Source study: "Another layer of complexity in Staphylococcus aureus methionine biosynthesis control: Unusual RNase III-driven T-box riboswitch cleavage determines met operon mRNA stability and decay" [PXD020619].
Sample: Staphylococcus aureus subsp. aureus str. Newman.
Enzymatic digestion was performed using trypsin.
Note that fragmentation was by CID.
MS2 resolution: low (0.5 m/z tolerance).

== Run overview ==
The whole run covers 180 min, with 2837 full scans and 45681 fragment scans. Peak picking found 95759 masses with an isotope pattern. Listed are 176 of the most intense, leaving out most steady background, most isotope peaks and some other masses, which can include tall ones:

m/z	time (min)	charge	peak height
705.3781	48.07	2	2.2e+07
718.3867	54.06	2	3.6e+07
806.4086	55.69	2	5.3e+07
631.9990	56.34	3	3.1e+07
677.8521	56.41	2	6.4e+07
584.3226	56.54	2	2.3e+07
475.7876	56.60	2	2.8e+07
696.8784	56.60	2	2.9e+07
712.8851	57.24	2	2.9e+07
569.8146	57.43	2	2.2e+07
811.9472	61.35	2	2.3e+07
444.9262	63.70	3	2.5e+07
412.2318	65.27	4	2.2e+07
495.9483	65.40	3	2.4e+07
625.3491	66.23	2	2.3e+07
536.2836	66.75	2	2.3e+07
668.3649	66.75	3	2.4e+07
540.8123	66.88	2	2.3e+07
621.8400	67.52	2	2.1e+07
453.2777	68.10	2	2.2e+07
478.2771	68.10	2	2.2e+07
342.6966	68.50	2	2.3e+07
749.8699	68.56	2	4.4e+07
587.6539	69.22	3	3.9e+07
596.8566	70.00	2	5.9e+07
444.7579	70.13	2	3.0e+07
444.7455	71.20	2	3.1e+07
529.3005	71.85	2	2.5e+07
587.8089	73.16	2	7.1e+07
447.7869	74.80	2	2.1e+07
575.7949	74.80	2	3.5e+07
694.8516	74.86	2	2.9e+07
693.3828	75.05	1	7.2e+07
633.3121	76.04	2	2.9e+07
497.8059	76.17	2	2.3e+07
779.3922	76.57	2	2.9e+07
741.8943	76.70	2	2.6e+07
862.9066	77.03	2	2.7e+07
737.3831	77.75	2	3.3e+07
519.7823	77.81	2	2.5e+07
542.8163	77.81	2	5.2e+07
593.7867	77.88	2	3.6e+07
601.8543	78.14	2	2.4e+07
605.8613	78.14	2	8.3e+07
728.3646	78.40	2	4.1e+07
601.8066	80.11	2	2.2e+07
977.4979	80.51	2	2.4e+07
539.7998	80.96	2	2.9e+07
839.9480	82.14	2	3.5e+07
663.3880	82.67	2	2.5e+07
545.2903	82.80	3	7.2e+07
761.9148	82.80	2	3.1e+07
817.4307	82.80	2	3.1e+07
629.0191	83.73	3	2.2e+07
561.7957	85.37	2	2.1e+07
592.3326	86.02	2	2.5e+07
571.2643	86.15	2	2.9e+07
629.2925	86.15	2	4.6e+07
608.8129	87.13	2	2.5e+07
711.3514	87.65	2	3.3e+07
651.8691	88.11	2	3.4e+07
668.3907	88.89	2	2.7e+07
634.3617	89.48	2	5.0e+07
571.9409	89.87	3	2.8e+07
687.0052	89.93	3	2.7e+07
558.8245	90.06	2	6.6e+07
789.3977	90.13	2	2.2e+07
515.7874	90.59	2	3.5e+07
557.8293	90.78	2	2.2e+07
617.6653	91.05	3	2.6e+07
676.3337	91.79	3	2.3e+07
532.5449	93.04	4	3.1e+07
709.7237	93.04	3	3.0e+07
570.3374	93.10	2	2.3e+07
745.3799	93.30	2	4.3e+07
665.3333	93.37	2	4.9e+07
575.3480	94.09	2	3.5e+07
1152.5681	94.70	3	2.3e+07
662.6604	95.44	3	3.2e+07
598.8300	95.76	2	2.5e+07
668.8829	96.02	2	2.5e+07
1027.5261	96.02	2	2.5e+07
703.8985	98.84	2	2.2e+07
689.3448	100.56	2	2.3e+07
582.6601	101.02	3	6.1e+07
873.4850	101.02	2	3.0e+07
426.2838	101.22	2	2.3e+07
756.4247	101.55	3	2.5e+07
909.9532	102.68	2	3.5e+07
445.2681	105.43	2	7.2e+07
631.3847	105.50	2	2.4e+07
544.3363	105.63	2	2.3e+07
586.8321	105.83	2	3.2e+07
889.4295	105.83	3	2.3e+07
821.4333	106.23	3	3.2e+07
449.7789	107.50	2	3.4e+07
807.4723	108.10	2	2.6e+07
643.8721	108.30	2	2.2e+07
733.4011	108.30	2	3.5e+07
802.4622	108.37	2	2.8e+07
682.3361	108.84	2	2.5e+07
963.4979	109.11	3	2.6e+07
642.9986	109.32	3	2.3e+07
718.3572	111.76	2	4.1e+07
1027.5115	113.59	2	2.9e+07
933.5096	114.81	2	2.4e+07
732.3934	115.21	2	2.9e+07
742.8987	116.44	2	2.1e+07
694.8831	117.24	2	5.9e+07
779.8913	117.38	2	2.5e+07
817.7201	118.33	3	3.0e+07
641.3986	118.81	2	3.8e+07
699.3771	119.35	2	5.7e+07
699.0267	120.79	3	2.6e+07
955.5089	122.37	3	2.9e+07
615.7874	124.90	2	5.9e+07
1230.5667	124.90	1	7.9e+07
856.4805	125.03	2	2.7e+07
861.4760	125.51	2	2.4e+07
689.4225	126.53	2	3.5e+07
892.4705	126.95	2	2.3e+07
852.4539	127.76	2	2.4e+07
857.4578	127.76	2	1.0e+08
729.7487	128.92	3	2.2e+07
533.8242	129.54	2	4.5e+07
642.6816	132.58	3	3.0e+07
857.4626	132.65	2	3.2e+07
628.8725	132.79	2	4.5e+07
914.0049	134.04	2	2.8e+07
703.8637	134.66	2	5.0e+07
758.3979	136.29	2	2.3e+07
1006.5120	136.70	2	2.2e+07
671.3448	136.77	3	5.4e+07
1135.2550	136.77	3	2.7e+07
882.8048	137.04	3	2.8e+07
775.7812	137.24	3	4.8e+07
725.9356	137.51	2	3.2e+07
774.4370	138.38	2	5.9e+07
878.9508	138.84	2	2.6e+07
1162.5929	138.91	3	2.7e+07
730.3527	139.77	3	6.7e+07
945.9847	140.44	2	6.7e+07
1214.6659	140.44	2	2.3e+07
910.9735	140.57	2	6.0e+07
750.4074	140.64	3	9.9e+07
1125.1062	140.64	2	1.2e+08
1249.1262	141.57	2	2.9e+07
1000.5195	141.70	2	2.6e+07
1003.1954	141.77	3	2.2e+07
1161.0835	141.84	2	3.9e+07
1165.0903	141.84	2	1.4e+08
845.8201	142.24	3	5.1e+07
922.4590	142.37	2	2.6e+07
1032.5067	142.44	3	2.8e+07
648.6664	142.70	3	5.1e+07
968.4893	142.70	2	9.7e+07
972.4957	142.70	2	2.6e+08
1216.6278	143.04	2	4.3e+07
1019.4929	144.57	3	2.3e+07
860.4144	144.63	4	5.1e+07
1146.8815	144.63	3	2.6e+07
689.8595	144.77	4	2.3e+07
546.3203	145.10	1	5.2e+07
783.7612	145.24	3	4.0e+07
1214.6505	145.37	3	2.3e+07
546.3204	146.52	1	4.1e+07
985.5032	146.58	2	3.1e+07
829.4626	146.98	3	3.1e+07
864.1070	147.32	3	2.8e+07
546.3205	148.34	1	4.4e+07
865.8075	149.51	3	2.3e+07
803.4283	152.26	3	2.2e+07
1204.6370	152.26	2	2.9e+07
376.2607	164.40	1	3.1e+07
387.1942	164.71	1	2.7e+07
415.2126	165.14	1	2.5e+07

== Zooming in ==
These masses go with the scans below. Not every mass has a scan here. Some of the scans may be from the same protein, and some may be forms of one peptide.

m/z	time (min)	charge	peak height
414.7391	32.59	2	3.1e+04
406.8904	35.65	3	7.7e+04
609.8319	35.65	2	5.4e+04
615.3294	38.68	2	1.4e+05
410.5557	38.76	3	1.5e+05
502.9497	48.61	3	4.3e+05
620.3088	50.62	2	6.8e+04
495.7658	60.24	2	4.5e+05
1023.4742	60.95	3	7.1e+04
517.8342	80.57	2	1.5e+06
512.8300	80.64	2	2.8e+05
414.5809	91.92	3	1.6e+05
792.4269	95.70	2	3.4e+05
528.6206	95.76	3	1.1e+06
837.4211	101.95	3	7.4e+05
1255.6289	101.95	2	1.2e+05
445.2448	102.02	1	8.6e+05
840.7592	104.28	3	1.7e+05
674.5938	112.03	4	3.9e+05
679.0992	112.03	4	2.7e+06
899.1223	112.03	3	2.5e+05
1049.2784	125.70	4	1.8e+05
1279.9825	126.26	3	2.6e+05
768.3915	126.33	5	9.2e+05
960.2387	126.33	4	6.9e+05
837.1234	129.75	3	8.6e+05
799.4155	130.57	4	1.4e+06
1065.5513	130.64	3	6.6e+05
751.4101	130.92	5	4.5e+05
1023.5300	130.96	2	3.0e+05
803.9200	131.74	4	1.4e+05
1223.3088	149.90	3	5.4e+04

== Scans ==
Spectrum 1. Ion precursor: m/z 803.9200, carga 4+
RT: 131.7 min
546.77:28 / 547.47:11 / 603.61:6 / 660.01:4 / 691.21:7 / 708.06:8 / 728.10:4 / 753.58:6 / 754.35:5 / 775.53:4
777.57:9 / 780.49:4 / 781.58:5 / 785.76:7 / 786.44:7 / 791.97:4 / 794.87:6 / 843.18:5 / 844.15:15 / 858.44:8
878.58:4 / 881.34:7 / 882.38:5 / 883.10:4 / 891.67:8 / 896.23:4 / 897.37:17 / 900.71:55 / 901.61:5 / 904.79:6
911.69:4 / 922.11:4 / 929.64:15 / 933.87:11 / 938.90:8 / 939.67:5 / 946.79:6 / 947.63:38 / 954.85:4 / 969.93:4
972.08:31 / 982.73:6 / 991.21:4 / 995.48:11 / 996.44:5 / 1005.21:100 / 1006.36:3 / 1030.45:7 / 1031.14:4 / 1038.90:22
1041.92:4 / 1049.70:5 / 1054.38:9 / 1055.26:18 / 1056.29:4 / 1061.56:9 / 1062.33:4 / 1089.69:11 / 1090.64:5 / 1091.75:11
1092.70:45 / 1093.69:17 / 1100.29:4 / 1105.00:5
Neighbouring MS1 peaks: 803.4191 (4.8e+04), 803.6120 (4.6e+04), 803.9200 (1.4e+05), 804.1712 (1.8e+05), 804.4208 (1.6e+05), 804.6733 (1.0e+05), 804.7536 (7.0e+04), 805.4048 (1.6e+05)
Labelled peaks: 995.48 y9, 1092.70 y10, 777.57 y21³⁺, 844.15 y23³⁺, 900.71 y25³⁺, 933.87 y26³⁺, 972.08 y27³⁺, 1038.90 y29³⁺, 1091.75 b11, 546.77 b11²⁺ or y10²⁺, 1061.56 y19²⁺ or b20²⁺, 996.44 y9 isotope, 1093.69 y10 isotope
First choice: VTVDVGIAEAK[+8.0142]PEDYDALLIPGGFSPDHLR[+10.0083]
Certainty: secure, 99%
Could also be: n/a
Source protein: Uncharacterized protein SAV1875 (SAV1875, P0A0K0)

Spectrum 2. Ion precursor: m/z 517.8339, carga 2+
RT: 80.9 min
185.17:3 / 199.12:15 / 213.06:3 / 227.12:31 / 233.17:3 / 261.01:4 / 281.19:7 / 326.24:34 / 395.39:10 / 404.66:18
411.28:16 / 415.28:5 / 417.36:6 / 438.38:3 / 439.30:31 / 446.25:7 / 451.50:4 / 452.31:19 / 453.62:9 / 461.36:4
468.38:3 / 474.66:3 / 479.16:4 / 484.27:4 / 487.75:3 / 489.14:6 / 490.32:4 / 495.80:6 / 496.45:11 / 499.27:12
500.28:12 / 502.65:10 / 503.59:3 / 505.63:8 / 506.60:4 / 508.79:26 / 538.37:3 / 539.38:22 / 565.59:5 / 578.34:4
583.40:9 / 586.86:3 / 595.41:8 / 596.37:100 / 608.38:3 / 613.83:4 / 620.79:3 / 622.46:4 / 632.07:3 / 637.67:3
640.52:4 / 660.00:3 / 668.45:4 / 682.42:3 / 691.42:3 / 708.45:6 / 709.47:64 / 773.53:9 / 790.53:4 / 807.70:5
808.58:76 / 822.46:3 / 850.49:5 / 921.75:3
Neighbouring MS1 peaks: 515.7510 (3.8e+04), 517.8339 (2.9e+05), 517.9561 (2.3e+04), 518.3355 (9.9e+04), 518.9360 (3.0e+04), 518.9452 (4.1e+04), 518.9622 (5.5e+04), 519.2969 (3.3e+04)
Labelled peaks: 185.17 y1, 395.39 y3, 452.31 y4, 539.38 y5, 596.37 y6, 709.47 y7, 808.58 y8, 404.66 y8²⁺, 461.36 y9²⁺, 227.12 b2, 326.24 b3, 439.30 b4, 496.45 b5, 583.40 b6, 640.52 b7, 850.49 b9, 281.19 y2-NH3, 578.34 y6-H2O, 691.42 y7-H2O, 790.53 y8-H2O, 622.46 b7-H2O, 199.12 a2, 411.28 a4, 468.38 a5, 508.79 precursor-H2O²⁺
First choice: ILVLGSGPIR[+10.0083]
Certainty: secure, 99%
Could also be: n/a
Source protein: Carbamoyl phosphate synthase large chain (carB, A6QGA4)

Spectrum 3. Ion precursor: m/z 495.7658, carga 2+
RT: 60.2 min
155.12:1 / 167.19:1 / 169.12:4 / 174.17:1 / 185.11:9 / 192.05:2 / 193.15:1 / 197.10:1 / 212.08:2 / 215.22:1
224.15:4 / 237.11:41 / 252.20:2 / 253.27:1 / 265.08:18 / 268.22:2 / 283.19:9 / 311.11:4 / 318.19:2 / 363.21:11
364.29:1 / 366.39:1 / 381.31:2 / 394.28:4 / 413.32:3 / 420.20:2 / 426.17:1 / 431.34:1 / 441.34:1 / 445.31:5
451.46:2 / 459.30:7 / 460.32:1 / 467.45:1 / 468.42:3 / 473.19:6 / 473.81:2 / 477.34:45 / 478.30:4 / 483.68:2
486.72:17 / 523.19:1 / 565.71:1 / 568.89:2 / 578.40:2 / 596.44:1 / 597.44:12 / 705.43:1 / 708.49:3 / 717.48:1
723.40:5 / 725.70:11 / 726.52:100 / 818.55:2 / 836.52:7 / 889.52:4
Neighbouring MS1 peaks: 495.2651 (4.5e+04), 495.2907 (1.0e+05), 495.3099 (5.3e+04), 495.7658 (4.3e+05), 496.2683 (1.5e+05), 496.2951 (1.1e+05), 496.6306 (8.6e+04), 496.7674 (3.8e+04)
Labelled peaks: 381.31 y3, 468.42 y4, 597.44 y5, 726.52 y6, 889.52 y7, 445.31 y7²⁺, 265.08 b2, 394.28 b3, 723.40 b6, 836.52 b7, 708.49 y6-H2O, 237.11 a2, 486.72 precursor-H2O²⁺
First choice: TYEESLLK[+8.0142]
Certainty: secure, 99%
Could also be: n/a
Source protein: Carbamoyl phosphate synthase large chain (carB, A6QGA4)

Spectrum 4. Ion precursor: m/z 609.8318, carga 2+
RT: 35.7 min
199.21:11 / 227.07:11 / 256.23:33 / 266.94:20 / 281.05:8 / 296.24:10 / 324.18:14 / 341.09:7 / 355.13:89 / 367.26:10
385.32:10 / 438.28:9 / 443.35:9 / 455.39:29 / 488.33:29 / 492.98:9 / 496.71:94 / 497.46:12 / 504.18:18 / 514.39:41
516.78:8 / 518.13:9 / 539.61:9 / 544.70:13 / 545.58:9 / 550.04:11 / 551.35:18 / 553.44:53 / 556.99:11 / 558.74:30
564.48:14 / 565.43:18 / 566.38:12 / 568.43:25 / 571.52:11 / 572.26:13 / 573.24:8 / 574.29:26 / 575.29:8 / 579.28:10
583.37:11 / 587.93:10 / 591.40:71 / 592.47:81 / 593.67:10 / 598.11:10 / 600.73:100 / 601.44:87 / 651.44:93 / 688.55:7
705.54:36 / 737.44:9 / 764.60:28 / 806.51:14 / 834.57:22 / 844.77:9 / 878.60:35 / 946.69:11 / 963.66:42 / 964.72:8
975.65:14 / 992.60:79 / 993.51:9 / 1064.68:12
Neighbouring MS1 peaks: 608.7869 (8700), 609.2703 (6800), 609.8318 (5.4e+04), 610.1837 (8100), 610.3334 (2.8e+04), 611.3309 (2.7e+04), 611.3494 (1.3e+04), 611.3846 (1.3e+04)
Labelled peaks: 256.23 y2, 385.32 y3, 514.39 y4, 651.44 y5, 764.60 y6, 878.60 y7, 992.60 y8, 553.44 y9²⁺, 455.39 b4, 568.43 b5, 705.54 b6, 834.57 b7, 963.66 b8, 1064.68 b9, 438.28 b4-NH3, 551.35 b5-NH3, 688.55 b6-NH3, 199.21 a2, 600.73 precursor-H2O²⁺, 964.72 b8 isotope, 993.51 y8 isotope
First choice: LLNNIHEETK[+8.0142]
Certainty: secure, 99%
Could also be: n/a
Source protein: Putative ABC transporter ATP-binding protein SAV2684 (SAV2684, Q99QV7)

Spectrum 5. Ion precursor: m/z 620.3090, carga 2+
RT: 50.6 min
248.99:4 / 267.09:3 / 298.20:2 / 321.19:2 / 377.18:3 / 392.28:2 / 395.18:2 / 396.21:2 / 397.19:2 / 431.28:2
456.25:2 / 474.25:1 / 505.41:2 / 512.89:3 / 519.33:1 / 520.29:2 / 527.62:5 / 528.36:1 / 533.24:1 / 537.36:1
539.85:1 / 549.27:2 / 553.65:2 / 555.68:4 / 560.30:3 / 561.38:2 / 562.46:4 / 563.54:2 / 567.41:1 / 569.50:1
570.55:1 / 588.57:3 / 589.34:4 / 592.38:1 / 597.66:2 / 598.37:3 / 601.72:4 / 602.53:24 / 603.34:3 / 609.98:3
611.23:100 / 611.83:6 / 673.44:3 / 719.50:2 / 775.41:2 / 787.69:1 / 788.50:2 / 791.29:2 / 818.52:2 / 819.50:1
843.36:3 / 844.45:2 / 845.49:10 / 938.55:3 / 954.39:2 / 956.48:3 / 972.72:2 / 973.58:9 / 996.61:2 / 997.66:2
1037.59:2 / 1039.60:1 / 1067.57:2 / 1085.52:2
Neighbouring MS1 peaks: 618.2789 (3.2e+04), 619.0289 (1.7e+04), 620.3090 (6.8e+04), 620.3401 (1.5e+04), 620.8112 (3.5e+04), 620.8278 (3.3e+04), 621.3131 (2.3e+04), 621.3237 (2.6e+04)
Labelled peaks: 431.28 y3, 560.30 y4, 673.44 y5, 788.50 y6, 845.49 y7, 973.58 y8, 267.09 b2, 956.48 y8-NH3, 377.18 b3-H2O, 791.29 b7-H2O, 1067.57 b9-H2O, 611.23 precursor-H2O²⁺
First choice: EHQGDLEYLK[+8.0142]
Certainty: secure, 99%
Could also be: n/a
Source protein: Carbamoyl phosphate synthase large chain (carB, A6QGA4)

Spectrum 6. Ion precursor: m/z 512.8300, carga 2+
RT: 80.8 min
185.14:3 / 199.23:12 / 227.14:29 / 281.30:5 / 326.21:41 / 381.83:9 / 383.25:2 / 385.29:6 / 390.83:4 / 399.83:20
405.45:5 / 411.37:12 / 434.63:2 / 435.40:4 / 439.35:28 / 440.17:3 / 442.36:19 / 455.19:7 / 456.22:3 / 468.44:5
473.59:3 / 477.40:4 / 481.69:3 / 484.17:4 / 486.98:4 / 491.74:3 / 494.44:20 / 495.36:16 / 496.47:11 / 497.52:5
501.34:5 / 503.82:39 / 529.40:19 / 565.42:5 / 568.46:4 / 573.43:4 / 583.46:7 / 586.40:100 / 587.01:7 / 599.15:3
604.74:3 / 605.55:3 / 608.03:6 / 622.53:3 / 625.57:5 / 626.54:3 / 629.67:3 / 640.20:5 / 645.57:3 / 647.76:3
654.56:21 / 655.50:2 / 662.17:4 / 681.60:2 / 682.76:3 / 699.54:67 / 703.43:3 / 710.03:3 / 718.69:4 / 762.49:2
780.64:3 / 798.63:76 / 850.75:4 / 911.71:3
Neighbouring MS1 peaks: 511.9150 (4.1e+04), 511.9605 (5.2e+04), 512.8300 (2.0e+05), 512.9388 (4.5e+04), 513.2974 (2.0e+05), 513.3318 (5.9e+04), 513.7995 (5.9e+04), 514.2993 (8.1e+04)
Compared with scan 2, the neutral mass is about 10.01 Da lighter. Recurring here: scan 2's b2, b3, b4, b5, b6 and b9. Moved by the same mass: that scan's y3 to 385.29, y4 to 442.36, y5 to 529.40, y6 to 586.40, y7 to 699.54.
Labelled peaks: 385.29 y3, 442.36 y4, 529.40 y5, 586.40 y6, 699.54 y7, 798.63 y8, 399.83 y8²⁺, 911.71 y9, 227.14 b2, 326.21 b3, 439.35 b4, 496.47 b5, 583.46 b6, 850.75 b9, 568.46 y6-H2O, 565.42 b6-H2O, 622.53 b7-H2O, 199.23 a2, 411.37 a4, 468.44 a5, 503.82 precursor-H2O²⁺, 440.17 b4 isotope
First choice: ILVLGSGPIR
Certainty: secure, 99%
Could also be: n/a
Source protein: Carbamoyl phosphate synthase large chain (carB, A6QGA4)

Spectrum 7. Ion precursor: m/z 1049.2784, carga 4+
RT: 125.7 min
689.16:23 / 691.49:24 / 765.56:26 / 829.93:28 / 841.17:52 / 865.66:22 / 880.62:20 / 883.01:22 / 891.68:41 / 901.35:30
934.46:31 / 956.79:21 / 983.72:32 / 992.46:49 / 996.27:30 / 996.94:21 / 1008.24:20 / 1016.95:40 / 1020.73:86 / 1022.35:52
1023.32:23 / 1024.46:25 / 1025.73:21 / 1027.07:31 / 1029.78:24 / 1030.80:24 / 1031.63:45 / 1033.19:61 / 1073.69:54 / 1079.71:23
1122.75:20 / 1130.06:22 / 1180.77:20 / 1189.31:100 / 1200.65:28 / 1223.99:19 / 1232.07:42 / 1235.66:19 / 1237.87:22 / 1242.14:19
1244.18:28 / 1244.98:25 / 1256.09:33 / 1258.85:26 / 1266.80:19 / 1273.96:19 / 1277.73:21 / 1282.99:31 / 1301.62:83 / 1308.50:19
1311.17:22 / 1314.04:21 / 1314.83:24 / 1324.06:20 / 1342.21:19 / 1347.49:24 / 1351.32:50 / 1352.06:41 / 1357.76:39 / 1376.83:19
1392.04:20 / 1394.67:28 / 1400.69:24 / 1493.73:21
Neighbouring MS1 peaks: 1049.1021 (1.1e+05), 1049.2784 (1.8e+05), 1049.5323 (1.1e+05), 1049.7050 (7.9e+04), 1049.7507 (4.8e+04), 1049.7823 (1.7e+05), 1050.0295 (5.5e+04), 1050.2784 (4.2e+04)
Labelled peaks: 1266.80 y10, 691.49 y11²⁺, 1073.69 y18²⁺, 1130.06 y19²⁺, 1244.18 y21²⁺, 829.93 y21³⁺, 1351.32 y23²⁺, 901.35 y23³⁺, 1400.69 y24²⁺, 934.46 y24³⁺, 996.27 y26³⁺, 1189.31 y31³⁺, 1232.07 y33³⁺, 1394.67 b14, 1347.49 b37³⁺, 1301.62 y22²⁺ or b25²⁺, 1493.73 b15 or y26²⁺
First choice: DLSNAGAHVVDESVVVDNNIVTSR[+10.0083]VPDDLDDFNR[+10.0083]EIVK[+8.0142]
Certainty: probable, 90%
Could also be: n/a
Source protein: Uncharacterized protein SAV1875 (SAV1875, P0A0K0)

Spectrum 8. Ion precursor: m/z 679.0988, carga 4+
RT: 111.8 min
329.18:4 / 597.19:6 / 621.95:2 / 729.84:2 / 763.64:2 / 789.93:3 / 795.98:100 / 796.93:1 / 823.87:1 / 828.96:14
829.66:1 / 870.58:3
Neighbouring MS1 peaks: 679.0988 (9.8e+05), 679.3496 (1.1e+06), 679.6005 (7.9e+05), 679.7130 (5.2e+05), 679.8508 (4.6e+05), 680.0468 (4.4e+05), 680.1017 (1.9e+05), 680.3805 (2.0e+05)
Labelled peaks: 795.98 y21³⁺, 828.96 y22³⁺, 329.18 b3, 789.93 y21-H2O³⁺
First choice: NDVPTFAIC[+57.0215]HGPQILIDTDDLK[+8.0142]GR[+10.0083]
Certainty: uncertain, 60%
Could also be: n/a
Source protein: Uncharacterized protein SAV1875 (SAV1875, P0A0K0), if the peptide is right

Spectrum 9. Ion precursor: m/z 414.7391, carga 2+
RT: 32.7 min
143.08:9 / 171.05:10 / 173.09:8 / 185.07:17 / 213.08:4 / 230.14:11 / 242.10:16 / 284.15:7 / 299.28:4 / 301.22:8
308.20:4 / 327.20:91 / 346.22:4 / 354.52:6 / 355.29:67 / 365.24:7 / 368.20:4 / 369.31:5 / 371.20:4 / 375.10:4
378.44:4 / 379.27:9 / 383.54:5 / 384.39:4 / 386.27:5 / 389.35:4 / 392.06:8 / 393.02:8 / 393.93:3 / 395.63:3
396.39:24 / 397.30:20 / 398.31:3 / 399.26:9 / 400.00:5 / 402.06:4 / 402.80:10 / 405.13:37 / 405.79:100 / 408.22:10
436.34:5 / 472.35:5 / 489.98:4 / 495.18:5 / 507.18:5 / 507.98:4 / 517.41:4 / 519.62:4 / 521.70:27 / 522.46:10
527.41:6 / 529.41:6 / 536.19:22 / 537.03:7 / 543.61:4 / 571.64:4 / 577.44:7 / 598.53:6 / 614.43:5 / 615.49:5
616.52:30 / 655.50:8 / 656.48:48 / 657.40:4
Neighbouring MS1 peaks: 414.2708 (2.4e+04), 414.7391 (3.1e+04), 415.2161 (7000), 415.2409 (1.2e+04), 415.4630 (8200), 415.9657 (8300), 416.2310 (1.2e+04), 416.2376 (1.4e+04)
Labelled peaks: 436.34 y4, 656.48 y6, 379.27 y7²⁺, 173.09 b2, 230.14 b3, 393.02 b4, 375.10 b4-H2O, 405.79 precursor-H2O²⁺, 657.40 y6 isotope
First choice: ATGYPIAK[+8.0142]
Certainty: probable, 95%
Could also be: n/a
Source protein: Carbamoyl phosphate synthase large chain (carB, A6QGA4)

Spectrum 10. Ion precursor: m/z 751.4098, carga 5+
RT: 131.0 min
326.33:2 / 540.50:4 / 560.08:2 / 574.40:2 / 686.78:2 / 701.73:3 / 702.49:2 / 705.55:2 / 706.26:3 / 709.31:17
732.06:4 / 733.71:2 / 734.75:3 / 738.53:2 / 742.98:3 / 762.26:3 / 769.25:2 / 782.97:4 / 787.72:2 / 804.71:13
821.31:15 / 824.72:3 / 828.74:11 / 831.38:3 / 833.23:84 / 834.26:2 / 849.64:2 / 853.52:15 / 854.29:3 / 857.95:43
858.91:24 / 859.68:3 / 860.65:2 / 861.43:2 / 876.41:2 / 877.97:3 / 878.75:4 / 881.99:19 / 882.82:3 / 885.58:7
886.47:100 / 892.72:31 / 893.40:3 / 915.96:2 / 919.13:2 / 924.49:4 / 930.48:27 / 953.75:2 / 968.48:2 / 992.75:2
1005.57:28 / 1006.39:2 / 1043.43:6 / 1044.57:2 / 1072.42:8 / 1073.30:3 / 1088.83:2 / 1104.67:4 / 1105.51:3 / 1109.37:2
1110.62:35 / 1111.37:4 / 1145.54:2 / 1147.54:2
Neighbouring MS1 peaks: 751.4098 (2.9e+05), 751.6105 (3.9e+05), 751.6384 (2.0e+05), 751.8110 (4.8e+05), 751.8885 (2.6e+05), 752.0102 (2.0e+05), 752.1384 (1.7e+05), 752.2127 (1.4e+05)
Labelled peaks: 742.98 y12²⁺, 1005.57 y26³⁺, 1072.42 y28³⁺, 1110.62 y29³⁺, 326.33 b3
First choice: VILVNSNPATIMTDK[+8.0142]EIADK[+8.0142]VYIEPLTHDFIAR[+10.0083]
Certainty: uncertain, 50%
Could also be: n/a
Source protein: Carbamoyl phosphate synthase large chain (carB, A6QGA4), if the peptide is right

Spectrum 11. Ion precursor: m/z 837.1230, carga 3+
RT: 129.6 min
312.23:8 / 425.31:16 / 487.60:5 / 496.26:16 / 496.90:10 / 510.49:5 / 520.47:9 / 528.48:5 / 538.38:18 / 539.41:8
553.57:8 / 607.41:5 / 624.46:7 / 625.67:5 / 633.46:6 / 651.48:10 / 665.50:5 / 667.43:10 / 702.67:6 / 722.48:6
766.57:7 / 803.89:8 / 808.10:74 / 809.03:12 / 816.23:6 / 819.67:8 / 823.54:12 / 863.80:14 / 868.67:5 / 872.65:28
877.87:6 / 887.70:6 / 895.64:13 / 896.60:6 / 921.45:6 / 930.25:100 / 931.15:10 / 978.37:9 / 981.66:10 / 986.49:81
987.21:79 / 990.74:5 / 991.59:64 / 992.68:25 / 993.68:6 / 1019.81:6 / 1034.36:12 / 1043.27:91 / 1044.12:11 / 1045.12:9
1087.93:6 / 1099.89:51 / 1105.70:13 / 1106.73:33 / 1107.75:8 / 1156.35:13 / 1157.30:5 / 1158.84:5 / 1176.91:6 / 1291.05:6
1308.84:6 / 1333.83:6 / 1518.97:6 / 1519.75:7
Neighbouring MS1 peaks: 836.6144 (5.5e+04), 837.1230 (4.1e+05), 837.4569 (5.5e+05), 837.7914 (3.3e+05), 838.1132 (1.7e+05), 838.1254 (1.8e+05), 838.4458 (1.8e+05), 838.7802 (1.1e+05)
Labelled peaks: 528.48 y4, 665.50 y5, 722.48 y6, 823.54 y7, 991.59 y9, 496.26 y9²⁺, 1333.83 y12, 667.43 y12²⁺, 808.10 y15²⁺, 872.65 y16²⁺, 930.25 y17²⁺, 986.49 y18²⁺, 1043.27 y19²⁺, 1099.89 y20²⁺, 1156.35 y21²⁺, 803.89 y22³⁺, 312.23 b3, 425.31 b4, 538.38 b5, 651.48 b6, 766.57 b7, 895.64 b8, 1105.70 b10, 553.57 b10²⁺, 1518.97 b14, 520.47 b5-H2O, 633.46 b6-H2O, 1158.84 b11-H2O, 1106.73 b21²⁺ or y10, 539.41 b5 isotope, 896.60 b8 isotope
First choice: TPILILDEPLANLDPATGHETLR[+10.0083]
Certainty: secure, 99%
Could also be: n/a
Source protein: Putative ABC transporter ATP-binding protein SAV2684 (SAV2684, Q99QV7)

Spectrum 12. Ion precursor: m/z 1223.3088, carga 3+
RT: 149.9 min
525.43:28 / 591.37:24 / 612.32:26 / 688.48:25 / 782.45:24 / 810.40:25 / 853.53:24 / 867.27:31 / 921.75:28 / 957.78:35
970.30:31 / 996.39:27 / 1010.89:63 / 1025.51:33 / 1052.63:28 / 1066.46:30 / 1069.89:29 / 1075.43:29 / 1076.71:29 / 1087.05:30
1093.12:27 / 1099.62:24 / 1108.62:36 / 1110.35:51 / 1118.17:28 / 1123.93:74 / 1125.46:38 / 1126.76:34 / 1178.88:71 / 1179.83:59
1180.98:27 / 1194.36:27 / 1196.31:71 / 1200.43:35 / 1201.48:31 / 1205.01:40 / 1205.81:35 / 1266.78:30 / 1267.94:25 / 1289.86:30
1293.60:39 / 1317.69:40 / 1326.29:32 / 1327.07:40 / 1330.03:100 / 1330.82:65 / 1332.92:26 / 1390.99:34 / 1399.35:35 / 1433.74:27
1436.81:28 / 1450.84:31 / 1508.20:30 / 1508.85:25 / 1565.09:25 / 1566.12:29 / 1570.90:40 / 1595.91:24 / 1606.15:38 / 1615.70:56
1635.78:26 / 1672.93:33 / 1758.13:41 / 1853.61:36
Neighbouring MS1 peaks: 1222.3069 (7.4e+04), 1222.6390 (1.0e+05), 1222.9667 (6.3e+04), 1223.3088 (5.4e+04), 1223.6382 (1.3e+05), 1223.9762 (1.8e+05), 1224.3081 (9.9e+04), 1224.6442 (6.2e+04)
Labelled peaks: -
First choice: none found

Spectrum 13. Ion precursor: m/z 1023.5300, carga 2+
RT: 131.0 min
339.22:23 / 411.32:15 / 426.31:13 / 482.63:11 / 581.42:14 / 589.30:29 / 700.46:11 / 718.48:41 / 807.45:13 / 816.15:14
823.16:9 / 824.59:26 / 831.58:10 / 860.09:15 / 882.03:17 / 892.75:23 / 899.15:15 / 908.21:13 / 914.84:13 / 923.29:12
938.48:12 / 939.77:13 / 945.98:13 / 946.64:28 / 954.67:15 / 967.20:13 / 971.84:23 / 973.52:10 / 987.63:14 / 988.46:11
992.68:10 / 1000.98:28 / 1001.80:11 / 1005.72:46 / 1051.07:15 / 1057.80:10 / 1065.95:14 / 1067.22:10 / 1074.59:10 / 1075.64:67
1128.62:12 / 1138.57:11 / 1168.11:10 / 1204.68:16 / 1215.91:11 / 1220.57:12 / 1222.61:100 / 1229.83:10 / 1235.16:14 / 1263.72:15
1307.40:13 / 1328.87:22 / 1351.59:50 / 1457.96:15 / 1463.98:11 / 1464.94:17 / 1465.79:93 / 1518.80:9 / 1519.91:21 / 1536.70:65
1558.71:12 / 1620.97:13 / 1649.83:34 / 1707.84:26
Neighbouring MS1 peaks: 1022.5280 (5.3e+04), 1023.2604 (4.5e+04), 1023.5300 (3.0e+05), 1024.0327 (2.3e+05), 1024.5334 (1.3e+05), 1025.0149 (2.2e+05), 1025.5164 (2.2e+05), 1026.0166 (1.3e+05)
Labelled peaks: 339.22 y3, 426.31 y4, 589.30 y5, 718.48 y6, 831.58 y7, 946.64 y8, 1075.64 y9, 1222.61 y10, 1351.59 y11, 1465.79 y12, 1536.70 y13, 1649.83 y14, 882.03 y15²⁺, 938.48 y16²⁺, 581.42 b6, 824.59 b8, 971.84 b9, 1215.91 b11, 1328.87 b12, 1457.96 b13, 1620.97 b14, 1707.84 b15, 700.46 y6-H2O, 1204.68 y10-H2O, 1518.80 y13-H2O, 807.45 b8-NH3, 954.67 b9-NH3
First choice: VAIILANEFEDIEYSSPK[+8.0142]
Certainty: secure, 99%
Could also be: n/a
Source protein: Uncharacterized protein SAV1875 (SAV1875, P0A0K0)

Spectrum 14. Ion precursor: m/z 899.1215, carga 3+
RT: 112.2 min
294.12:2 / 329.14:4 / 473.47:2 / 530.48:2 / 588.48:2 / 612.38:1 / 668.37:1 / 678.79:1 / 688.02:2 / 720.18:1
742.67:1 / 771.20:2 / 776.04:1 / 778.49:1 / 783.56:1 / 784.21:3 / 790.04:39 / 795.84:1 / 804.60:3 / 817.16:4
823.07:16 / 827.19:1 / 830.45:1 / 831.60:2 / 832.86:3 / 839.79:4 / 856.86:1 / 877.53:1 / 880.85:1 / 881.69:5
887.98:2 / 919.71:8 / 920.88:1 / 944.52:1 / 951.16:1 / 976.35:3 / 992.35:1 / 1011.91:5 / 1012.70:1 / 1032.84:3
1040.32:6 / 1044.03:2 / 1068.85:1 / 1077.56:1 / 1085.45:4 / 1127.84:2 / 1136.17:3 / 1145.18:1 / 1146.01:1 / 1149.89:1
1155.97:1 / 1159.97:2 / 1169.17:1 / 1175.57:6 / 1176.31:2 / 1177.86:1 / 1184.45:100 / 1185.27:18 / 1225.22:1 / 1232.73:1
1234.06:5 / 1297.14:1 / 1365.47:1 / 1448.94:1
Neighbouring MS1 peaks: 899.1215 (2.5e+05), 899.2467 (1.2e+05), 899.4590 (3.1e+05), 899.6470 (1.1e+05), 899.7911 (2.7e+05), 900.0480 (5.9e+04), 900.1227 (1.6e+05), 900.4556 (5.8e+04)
Labelled peaks: 473.47 y4, 588.48 y5, 804.60 y7, 1032.84 y9, 771.20 y14²⁺, 839.79 y15²⁺, 976.35 y17²⁺, 1011.91 y18²⁺, 1085.45 y19²⁺, 1184.45 y21²⁺, 790.04 y21³⁺, 1234.06 y22²⁺, 823.07 y22³⁺, 329.14 b3, 832.86 b15²⁺, 919.71 y8 or y16²⁺
First choice: NDVPTFAIC[+57.0215]HGPQILIDTDDLKGR
Certainty: secure, 99%
Could also be: n/a
Source protein: Uncharacterized protein SAV1875 (SAV1875, P0A0K0)

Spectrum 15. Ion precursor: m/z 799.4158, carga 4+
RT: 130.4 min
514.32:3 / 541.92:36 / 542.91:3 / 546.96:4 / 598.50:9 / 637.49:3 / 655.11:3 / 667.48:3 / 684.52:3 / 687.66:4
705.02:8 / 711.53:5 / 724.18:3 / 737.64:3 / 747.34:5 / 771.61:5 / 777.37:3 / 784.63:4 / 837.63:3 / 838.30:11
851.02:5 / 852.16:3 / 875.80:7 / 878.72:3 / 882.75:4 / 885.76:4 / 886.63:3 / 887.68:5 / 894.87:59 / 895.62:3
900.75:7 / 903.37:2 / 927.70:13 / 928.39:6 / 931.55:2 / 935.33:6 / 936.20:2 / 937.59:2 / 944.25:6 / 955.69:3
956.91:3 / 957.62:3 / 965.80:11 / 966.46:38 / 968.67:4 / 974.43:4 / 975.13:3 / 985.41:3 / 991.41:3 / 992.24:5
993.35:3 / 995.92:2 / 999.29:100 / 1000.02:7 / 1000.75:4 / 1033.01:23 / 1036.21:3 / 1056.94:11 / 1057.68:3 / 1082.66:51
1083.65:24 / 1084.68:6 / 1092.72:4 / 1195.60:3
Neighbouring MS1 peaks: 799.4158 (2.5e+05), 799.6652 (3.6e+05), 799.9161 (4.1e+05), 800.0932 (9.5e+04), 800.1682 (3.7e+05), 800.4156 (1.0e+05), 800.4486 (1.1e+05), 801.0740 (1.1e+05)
Labelled peaks: 637.49 y5, 928.39 y8, 985.41 y9, 1082.66 y10, 541.92 y10²⁺, 1195.60 y11, 598.50 y11²⁺, 705.02 y19³⁺, 894.87 y25³⁺, 1033.01 y29³⁺, 514.32 b5, 684.52 b7, 927.70 y26³⁺ or a10, 999.29 y28³⁺ or y18-H2O²⁺, 1056.94 y19²⁺ or b20²⁺
First choice: VTVDVGIAEAKPEDYDALLIPGGFSPDHLR
Certainty: secure, 99%
Could also be: n/a
Source protein: Uncharacterized protein SAV1875 (SAV1875, P0A0K0)

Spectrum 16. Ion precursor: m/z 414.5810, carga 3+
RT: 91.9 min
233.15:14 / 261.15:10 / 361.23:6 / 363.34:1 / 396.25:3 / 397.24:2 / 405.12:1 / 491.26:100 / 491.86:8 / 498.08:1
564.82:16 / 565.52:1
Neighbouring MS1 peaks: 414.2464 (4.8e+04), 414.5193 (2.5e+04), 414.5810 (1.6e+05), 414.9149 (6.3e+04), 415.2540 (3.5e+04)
Labelled peaks: 361.23 y6²⁺, 491.26 y8²⁺, 564.82 y9²⁺, 261.15 b2, 233.15 a2
First choice: LFFIGEAIR[+10.0083]R[+10.0083]
Certainty: probable, 85%
Could also be: n/a
Source protein: Carbamoyl phosphate synthase large chain (carB, A6QGA4)

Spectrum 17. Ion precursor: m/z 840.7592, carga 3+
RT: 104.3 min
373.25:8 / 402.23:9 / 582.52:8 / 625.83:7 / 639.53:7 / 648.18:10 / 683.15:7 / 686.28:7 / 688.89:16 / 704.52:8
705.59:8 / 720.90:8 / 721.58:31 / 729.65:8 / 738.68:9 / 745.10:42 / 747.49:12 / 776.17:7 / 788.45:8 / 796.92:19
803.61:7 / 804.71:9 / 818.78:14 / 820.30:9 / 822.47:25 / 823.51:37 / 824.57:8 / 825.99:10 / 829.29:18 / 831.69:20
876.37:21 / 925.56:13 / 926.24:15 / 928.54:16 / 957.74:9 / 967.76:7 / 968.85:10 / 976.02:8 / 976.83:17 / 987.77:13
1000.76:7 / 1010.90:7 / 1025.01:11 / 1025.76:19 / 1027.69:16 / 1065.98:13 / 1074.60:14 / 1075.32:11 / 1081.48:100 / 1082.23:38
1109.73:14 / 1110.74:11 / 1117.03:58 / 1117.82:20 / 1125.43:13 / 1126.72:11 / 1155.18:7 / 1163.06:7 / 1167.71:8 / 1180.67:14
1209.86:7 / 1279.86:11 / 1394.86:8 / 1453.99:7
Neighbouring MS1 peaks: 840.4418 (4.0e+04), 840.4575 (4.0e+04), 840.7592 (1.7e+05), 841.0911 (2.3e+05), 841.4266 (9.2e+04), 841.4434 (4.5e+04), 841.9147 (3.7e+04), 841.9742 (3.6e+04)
Labelled peaks: 373.25 y3, 928.54 y8, 1027.69 y9, 1126.72 y10, 721.58 y13²⁺, 1010.90 y19²⁺, 1394.86 b14, 747.49 b15²⁺, 796.92 b16²⁺, 968.85 b19²⁺, 1025.01 b20²⁺, 1074.60 b21²⁺, 1125.43 b22²⁺, 639.53 b13-H2O²⁺, 688.89 b14-H2O²⁺, 402.23 a4, 648.18 b13²⁺ or y12-H2O²⁺
First choice: DLSNAGAHVVDESVVVDNNIVTSR[+10.0083]
Certainty: favoured, 80%
Could also be: n/a
Source protein: Uncharacterized protein SAV1875 (SAV1875, P0A0K0), if the peptide is right

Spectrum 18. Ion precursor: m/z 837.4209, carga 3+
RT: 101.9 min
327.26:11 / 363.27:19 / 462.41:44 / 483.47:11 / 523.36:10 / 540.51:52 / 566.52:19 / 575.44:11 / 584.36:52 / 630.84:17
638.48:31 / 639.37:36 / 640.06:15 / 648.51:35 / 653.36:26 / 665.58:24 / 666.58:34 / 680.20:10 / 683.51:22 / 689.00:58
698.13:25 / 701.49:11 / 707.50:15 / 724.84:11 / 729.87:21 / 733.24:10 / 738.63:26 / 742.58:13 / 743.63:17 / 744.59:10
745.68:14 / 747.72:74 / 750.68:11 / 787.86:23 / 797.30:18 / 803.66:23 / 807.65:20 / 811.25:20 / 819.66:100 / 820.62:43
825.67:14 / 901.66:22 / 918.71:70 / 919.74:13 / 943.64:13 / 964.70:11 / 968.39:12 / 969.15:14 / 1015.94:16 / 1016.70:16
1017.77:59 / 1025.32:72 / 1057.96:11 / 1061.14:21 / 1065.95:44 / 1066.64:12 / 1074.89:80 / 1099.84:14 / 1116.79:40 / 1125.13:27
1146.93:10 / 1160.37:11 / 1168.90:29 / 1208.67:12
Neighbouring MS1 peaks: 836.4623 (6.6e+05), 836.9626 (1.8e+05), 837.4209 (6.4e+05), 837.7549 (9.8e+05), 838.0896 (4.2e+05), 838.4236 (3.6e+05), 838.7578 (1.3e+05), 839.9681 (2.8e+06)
Labelled peaks: 363.27 y3, 462.41 y4, 575.44 y5, 803.66 y7, 918.71 y8, 1017.77 y9, 1116.79 y10, 964.70 b10, 1208.67 b12, 648.51 b13²⁺, 698.13 b14²⁺, 747.72 b15²⁺, 797.30 b16²⁺, 1025.32 b20²⁺, 1074.89 b21²⁺, 1125.13 b22²⁺, 1168.90 b23²⁺, 901.66 y8-NH3, 1099.84 y10-NH3, 1065.95 b21-H2O²⁺, 540.51 b11²⁺ or b6-H2O, 919.74 y8 isotope
First choice: DLSNAGAHVVDESVVVDNNIVTSR
Certainty: secure, 99%
Could also be: n/a
Source protein: Uncharacterized protein SAV1875 (SAV1875, P0A0K0)

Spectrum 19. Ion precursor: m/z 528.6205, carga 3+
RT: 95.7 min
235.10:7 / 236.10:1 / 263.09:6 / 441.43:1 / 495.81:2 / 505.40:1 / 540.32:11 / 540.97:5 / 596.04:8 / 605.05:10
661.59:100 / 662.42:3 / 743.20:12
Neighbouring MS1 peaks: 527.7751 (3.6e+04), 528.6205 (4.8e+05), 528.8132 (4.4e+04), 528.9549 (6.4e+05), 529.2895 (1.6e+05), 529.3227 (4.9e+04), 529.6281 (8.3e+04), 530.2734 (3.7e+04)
Labelled peaks: 540.32 y9²⁺, 605.05 y10²⁺, 661.59 y11²⁺, 743.20 y12²⁺, 263.09 b2, 596.04 y10-H2O²⁺, 235.10 a2
First choice: VYIEPLTHDFIAR[+10.0083]
Certainty: probable, 90%
Could also be: n/a
Source protein: Carbamoyl phosphate synthase large chain (carB, A6QGA4)

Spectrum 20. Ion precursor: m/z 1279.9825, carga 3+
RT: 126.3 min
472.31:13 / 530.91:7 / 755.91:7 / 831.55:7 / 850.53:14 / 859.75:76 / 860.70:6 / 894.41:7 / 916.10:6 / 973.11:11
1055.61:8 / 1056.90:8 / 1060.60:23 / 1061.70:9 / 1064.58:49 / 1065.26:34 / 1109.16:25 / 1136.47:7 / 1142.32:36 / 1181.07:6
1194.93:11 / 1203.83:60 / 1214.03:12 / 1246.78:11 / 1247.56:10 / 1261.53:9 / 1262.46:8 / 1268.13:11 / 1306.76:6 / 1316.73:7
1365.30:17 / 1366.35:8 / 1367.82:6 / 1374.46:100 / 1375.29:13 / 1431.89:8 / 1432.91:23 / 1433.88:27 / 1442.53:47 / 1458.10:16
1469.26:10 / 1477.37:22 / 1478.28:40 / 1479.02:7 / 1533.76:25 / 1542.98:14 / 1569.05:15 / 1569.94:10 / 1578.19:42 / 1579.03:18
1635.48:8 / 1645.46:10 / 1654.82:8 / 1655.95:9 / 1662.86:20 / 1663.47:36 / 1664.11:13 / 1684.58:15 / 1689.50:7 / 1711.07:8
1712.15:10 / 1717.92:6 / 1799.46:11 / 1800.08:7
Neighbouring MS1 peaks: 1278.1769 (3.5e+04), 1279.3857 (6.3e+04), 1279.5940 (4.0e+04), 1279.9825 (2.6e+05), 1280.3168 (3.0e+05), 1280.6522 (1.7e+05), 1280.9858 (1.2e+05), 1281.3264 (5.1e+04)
Against scan 1, the neutral mass is about 625.27 Da heavier. Shifted by that mass, divided by the ion's charge: scan 1's y10 to 1717.92 (y16 here), y25³⁺ to 1109.16 (y31³⁺ here), y26³⁺ to 1142.32 (y32³⁺ here).
Labelled peaks: 472.31 y4, 1060.60 y9, 530.91 y9²⁺, 1717.92 y16, 859.75 y16²⁺, 916.10 y17²⁺, 1064.58 y20²⁺, 1203.83 y22²⁺, 1261.53 y23²⁺, 1374.46 y25²⁺, 1442.53 y26²⁺, 1578.19 y29²⁺, 1662.86 y31²⁺, 1109.16 y31³⁺, 1712.15 y32²⁺, 1142.32 y32³⁺, 1432.91 b14, 1711.07 b16, 1458.10 b28²⁺, 1055.61 y20-H2O²⁺, 1316.73 y24-H2O²⁺, 1365.30 y25-H2O²⁺, 1569.05 y29-H2O²⁺, 1061.70 y9 isotope
First choice: VTVDVGIAEAK[+8.0142]PEDYDALLIPGGFSPDHLR[+10.0083]GDTEGR[+10.0083]
Certainty: probable, 90%
Could also be: n/a
Source protein: Uncharacterized protein SAV1875 (SAV1875, P0A0K0)

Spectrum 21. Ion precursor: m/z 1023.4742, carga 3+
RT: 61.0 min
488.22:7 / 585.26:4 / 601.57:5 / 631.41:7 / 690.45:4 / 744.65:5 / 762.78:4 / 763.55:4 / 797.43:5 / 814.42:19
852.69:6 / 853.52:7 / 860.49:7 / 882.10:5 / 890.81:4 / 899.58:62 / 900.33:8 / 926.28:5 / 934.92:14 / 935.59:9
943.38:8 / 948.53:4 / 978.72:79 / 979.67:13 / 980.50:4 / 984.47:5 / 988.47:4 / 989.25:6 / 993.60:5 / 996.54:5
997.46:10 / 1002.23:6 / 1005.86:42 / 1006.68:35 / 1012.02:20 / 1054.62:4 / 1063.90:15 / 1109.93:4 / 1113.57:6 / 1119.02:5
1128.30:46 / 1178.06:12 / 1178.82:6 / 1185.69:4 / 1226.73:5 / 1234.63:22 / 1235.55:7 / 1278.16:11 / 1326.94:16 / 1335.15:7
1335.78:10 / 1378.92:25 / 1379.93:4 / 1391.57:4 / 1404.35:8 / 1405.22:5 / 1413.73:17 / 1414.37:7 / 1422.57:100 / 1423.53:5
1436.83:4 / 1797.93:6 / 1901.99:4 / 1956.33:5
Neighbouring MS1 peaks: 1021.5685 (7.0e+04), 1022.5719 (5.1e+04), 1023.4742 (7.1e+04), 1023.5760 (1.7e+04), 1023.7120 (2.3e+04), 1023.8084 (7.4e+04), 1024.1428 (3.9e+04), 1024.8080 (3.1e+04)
Labelled peaks: 935.59 y9, 1185.69 y11, 1436.83 y13, 1797.93 y16, 899.58 y16²⁺, 934.92 y17²⁺, 978.72 y18²⁺, 1063.90 y20²⁺, 1128.30 y21²⁺, 1234.63 y23²⁺, 1278.16 y24²⁺, 852.69 y24³⁺, 1335.15 y25²⁺, 1378.92 y26²⁺, 1422.57 y27²⁺, 814.42 b8, 943.38 b9, 1113.57 b11, 1054.62 y20-H2O²⁺, 1119.02 y21-H2O²⁺, 797.43 b8-NH3, 996.54 b10-H2O, 997.46 b10-NH3
First choice: PQSSNSNVEAVSAPTYHNYSTSTTSSSVR[+10.0083]
Certainty: probable, 90%
Could also be: n/a
Source protein: a variant or close relative of Probable transglycosylase IsaA (isaA, A6QK59)

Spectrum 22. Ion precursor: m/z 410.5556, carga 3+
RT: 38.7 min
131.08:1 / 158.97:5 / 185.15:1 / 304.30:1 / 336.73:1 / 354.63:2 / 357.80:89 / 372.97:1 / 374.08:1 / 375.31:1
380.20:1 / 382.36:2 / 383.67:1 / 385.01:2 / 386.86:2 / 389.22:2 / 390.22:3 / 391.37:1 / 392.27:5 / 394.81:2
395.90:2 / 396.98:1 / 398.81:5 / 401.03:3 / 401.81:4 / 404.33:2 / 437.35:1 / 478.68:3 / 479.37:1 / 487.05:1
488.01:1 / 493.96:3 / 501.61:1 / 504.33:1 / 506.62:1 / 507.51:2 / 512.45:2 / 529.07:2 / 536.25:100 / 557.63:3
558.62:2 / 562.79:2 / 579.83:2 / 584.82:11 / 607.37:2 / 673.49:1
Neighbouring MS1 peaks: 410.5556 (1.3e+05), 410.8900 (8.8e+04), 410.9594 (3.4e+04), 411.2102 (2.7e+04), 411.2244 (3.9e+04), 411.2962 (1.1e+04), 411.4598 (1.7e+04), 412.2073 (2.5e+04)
Labelled peaks: 536.25 y9²⁺, 357.80 y9³⁺, 386.86 y10³⁺, 158.97 b2, 385.01 b4, 478.68 y8-H2O²⁺
First choice: ASPEHPVLVDR[+10.0083]
Certainty: secure, 99%
Could also be: n/a
Source protein: Carbamoyl phosphate synthase large chain (carB, A6QGA4)

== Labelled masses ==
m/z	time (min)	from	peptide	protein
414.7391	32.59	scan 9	ATGYPIAK[+8.0142]	carB
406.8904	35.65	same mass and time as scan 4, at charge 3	LLNNIHEETK[+8.0142]	SAV2684
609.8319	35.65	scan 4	LLNNIHEETK[+8.0142]	SAV2684
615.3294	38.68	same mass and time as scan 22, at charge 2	ASPEHPVLVDR[+10.0083]	carB
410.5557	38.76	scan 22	ASPEHPVLVDR[+10.0083]	carB
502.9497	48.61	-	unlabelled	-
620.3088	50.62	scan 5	EHQGDLEYLK[+8.0142]	carB
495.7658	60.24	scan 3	TYEESLLK[+8.0142]	carB
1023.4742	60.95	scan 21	PQSSNSNVEAVSAPTYHNYSTSTTSSSVR[+10.0083]	a variant or close relative of isaA
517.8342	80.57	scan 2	ILVLGSGPIR[+10.0083]	carB
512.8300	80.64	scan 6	ILVLGSGPIR	carB
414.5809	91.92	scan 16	LFFIGEAIR[+10.0083]R[+10.0083]	carB
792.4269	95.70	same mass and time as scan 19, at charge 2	VYIEPLTHDFIAR[+10.0083]	carB
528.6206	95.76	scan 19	VYIEPLTHDFIAR[+10.0083]	carB
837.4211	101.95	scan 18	DLSNAGAHVVDESVVVDNNIVTSR	SAV1875
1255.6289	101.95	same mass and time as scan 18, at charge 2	DLSNAGAHVVDESVVVDNNIVTSR	SAV1875
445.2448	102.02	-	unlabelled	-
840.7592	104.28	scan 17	DLSNAGAHVVDESVVVDNNIVTSR[+10.0083] (uncertain)	SAV1875, if the peptide is right
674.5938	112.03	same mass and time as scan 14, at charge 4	NDVPTFAIC[+57.0215]HGPQILIDTDDLKGR	SAV1875
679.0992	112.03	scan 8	NDVPTFAIC[+57.0215]HGPQILIDTDDLK[+8.0142]GR[+10.0083] (uncertain)	SAV1875, if the peptide is right
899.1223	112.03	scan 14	NDVPTFAIC[+57.0215]HGPQILIDTDDLKGR	SAV1875
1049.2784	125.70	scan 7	DLSNAGAHVVDESVVVDNNIVTSR[+10.0083]VPDDLDDFNR[+10.0083]EIVK[+8.0142]	SAV1875
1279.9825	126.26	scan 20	VTVDVGIAEAK[+8.0142]PEDYDALLIPGGFSPDHLR[+10.0083]GDTEGR[+10.0083]	SAV1875
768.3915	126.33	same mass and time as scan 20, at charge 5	VTVDVGIAEAK[+8.0142]PEDYDALLIPGGFSPDHLR[+10.0083]GDTEGR[+10.0083]	SAV1875
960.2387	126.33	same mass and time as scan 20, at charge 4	VTVDVGIAEAK[+8.0142]PEDYDALLIPGGFSPDHLR[+10.0083]GDTEGR[+10.0083]	SAV1875
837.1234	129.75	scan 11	TPILILDEPLANLDPATGHETLR[+10.0083]	SAV2684
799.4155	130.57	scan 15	VTVDVGIAEAKPEDYDALLIPGGFSPDHLR	SAV1875
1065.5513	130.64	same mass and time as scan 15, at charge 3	VTVDVGIAEAKPEDYDALLIPGGFSPDHLR	SAV1875
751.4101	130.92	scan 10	VILVNSNPATIMTDK[+8.0142]EIADK[+8.0142]VYIEPLTHDFIAR[+10.0083] (uncertain)	carB, if the peptide is right
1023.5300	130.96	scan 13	VAIILANEFEDIEYSSPK[+8.0142]	SAV1875
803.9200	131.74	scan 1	VTVDVGIAEAK[+8.0142]PEDYDALLIPGGFSPDHLR[+10.0083]	SAV1875
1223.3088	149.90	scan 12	unlabelled	-

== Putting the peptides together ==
- Scans 1, 7, 13, 14, 15, 18 and 20: 6 peptides of Uncharacterized protein SAV1875 (SAV1875, P0A0K0). These scans cover residues 5-22, 51-86, 97-120 and 131-168 of its 171 residues. Scans 8 and 17 may belong here too.
- Scans 2, 3, 5, 6, 9, 16, 19 and 22: 7 peptides of Carbamoyl phosphate synthase large chain (carB, A6QGA4). These scans cover residues 64-76, 313-320, 388-395, 432-441, 474-483, 554-563 and 736-746 of its 1057 residues. Scan 10 may belong here too.
- Scans 4 and 11: 2 peptides of Putative ABC transporter ATP-binding protein SAV2684 (SAV2684, Q99QV7). These scans cover residues 164-196 of its 570 residues.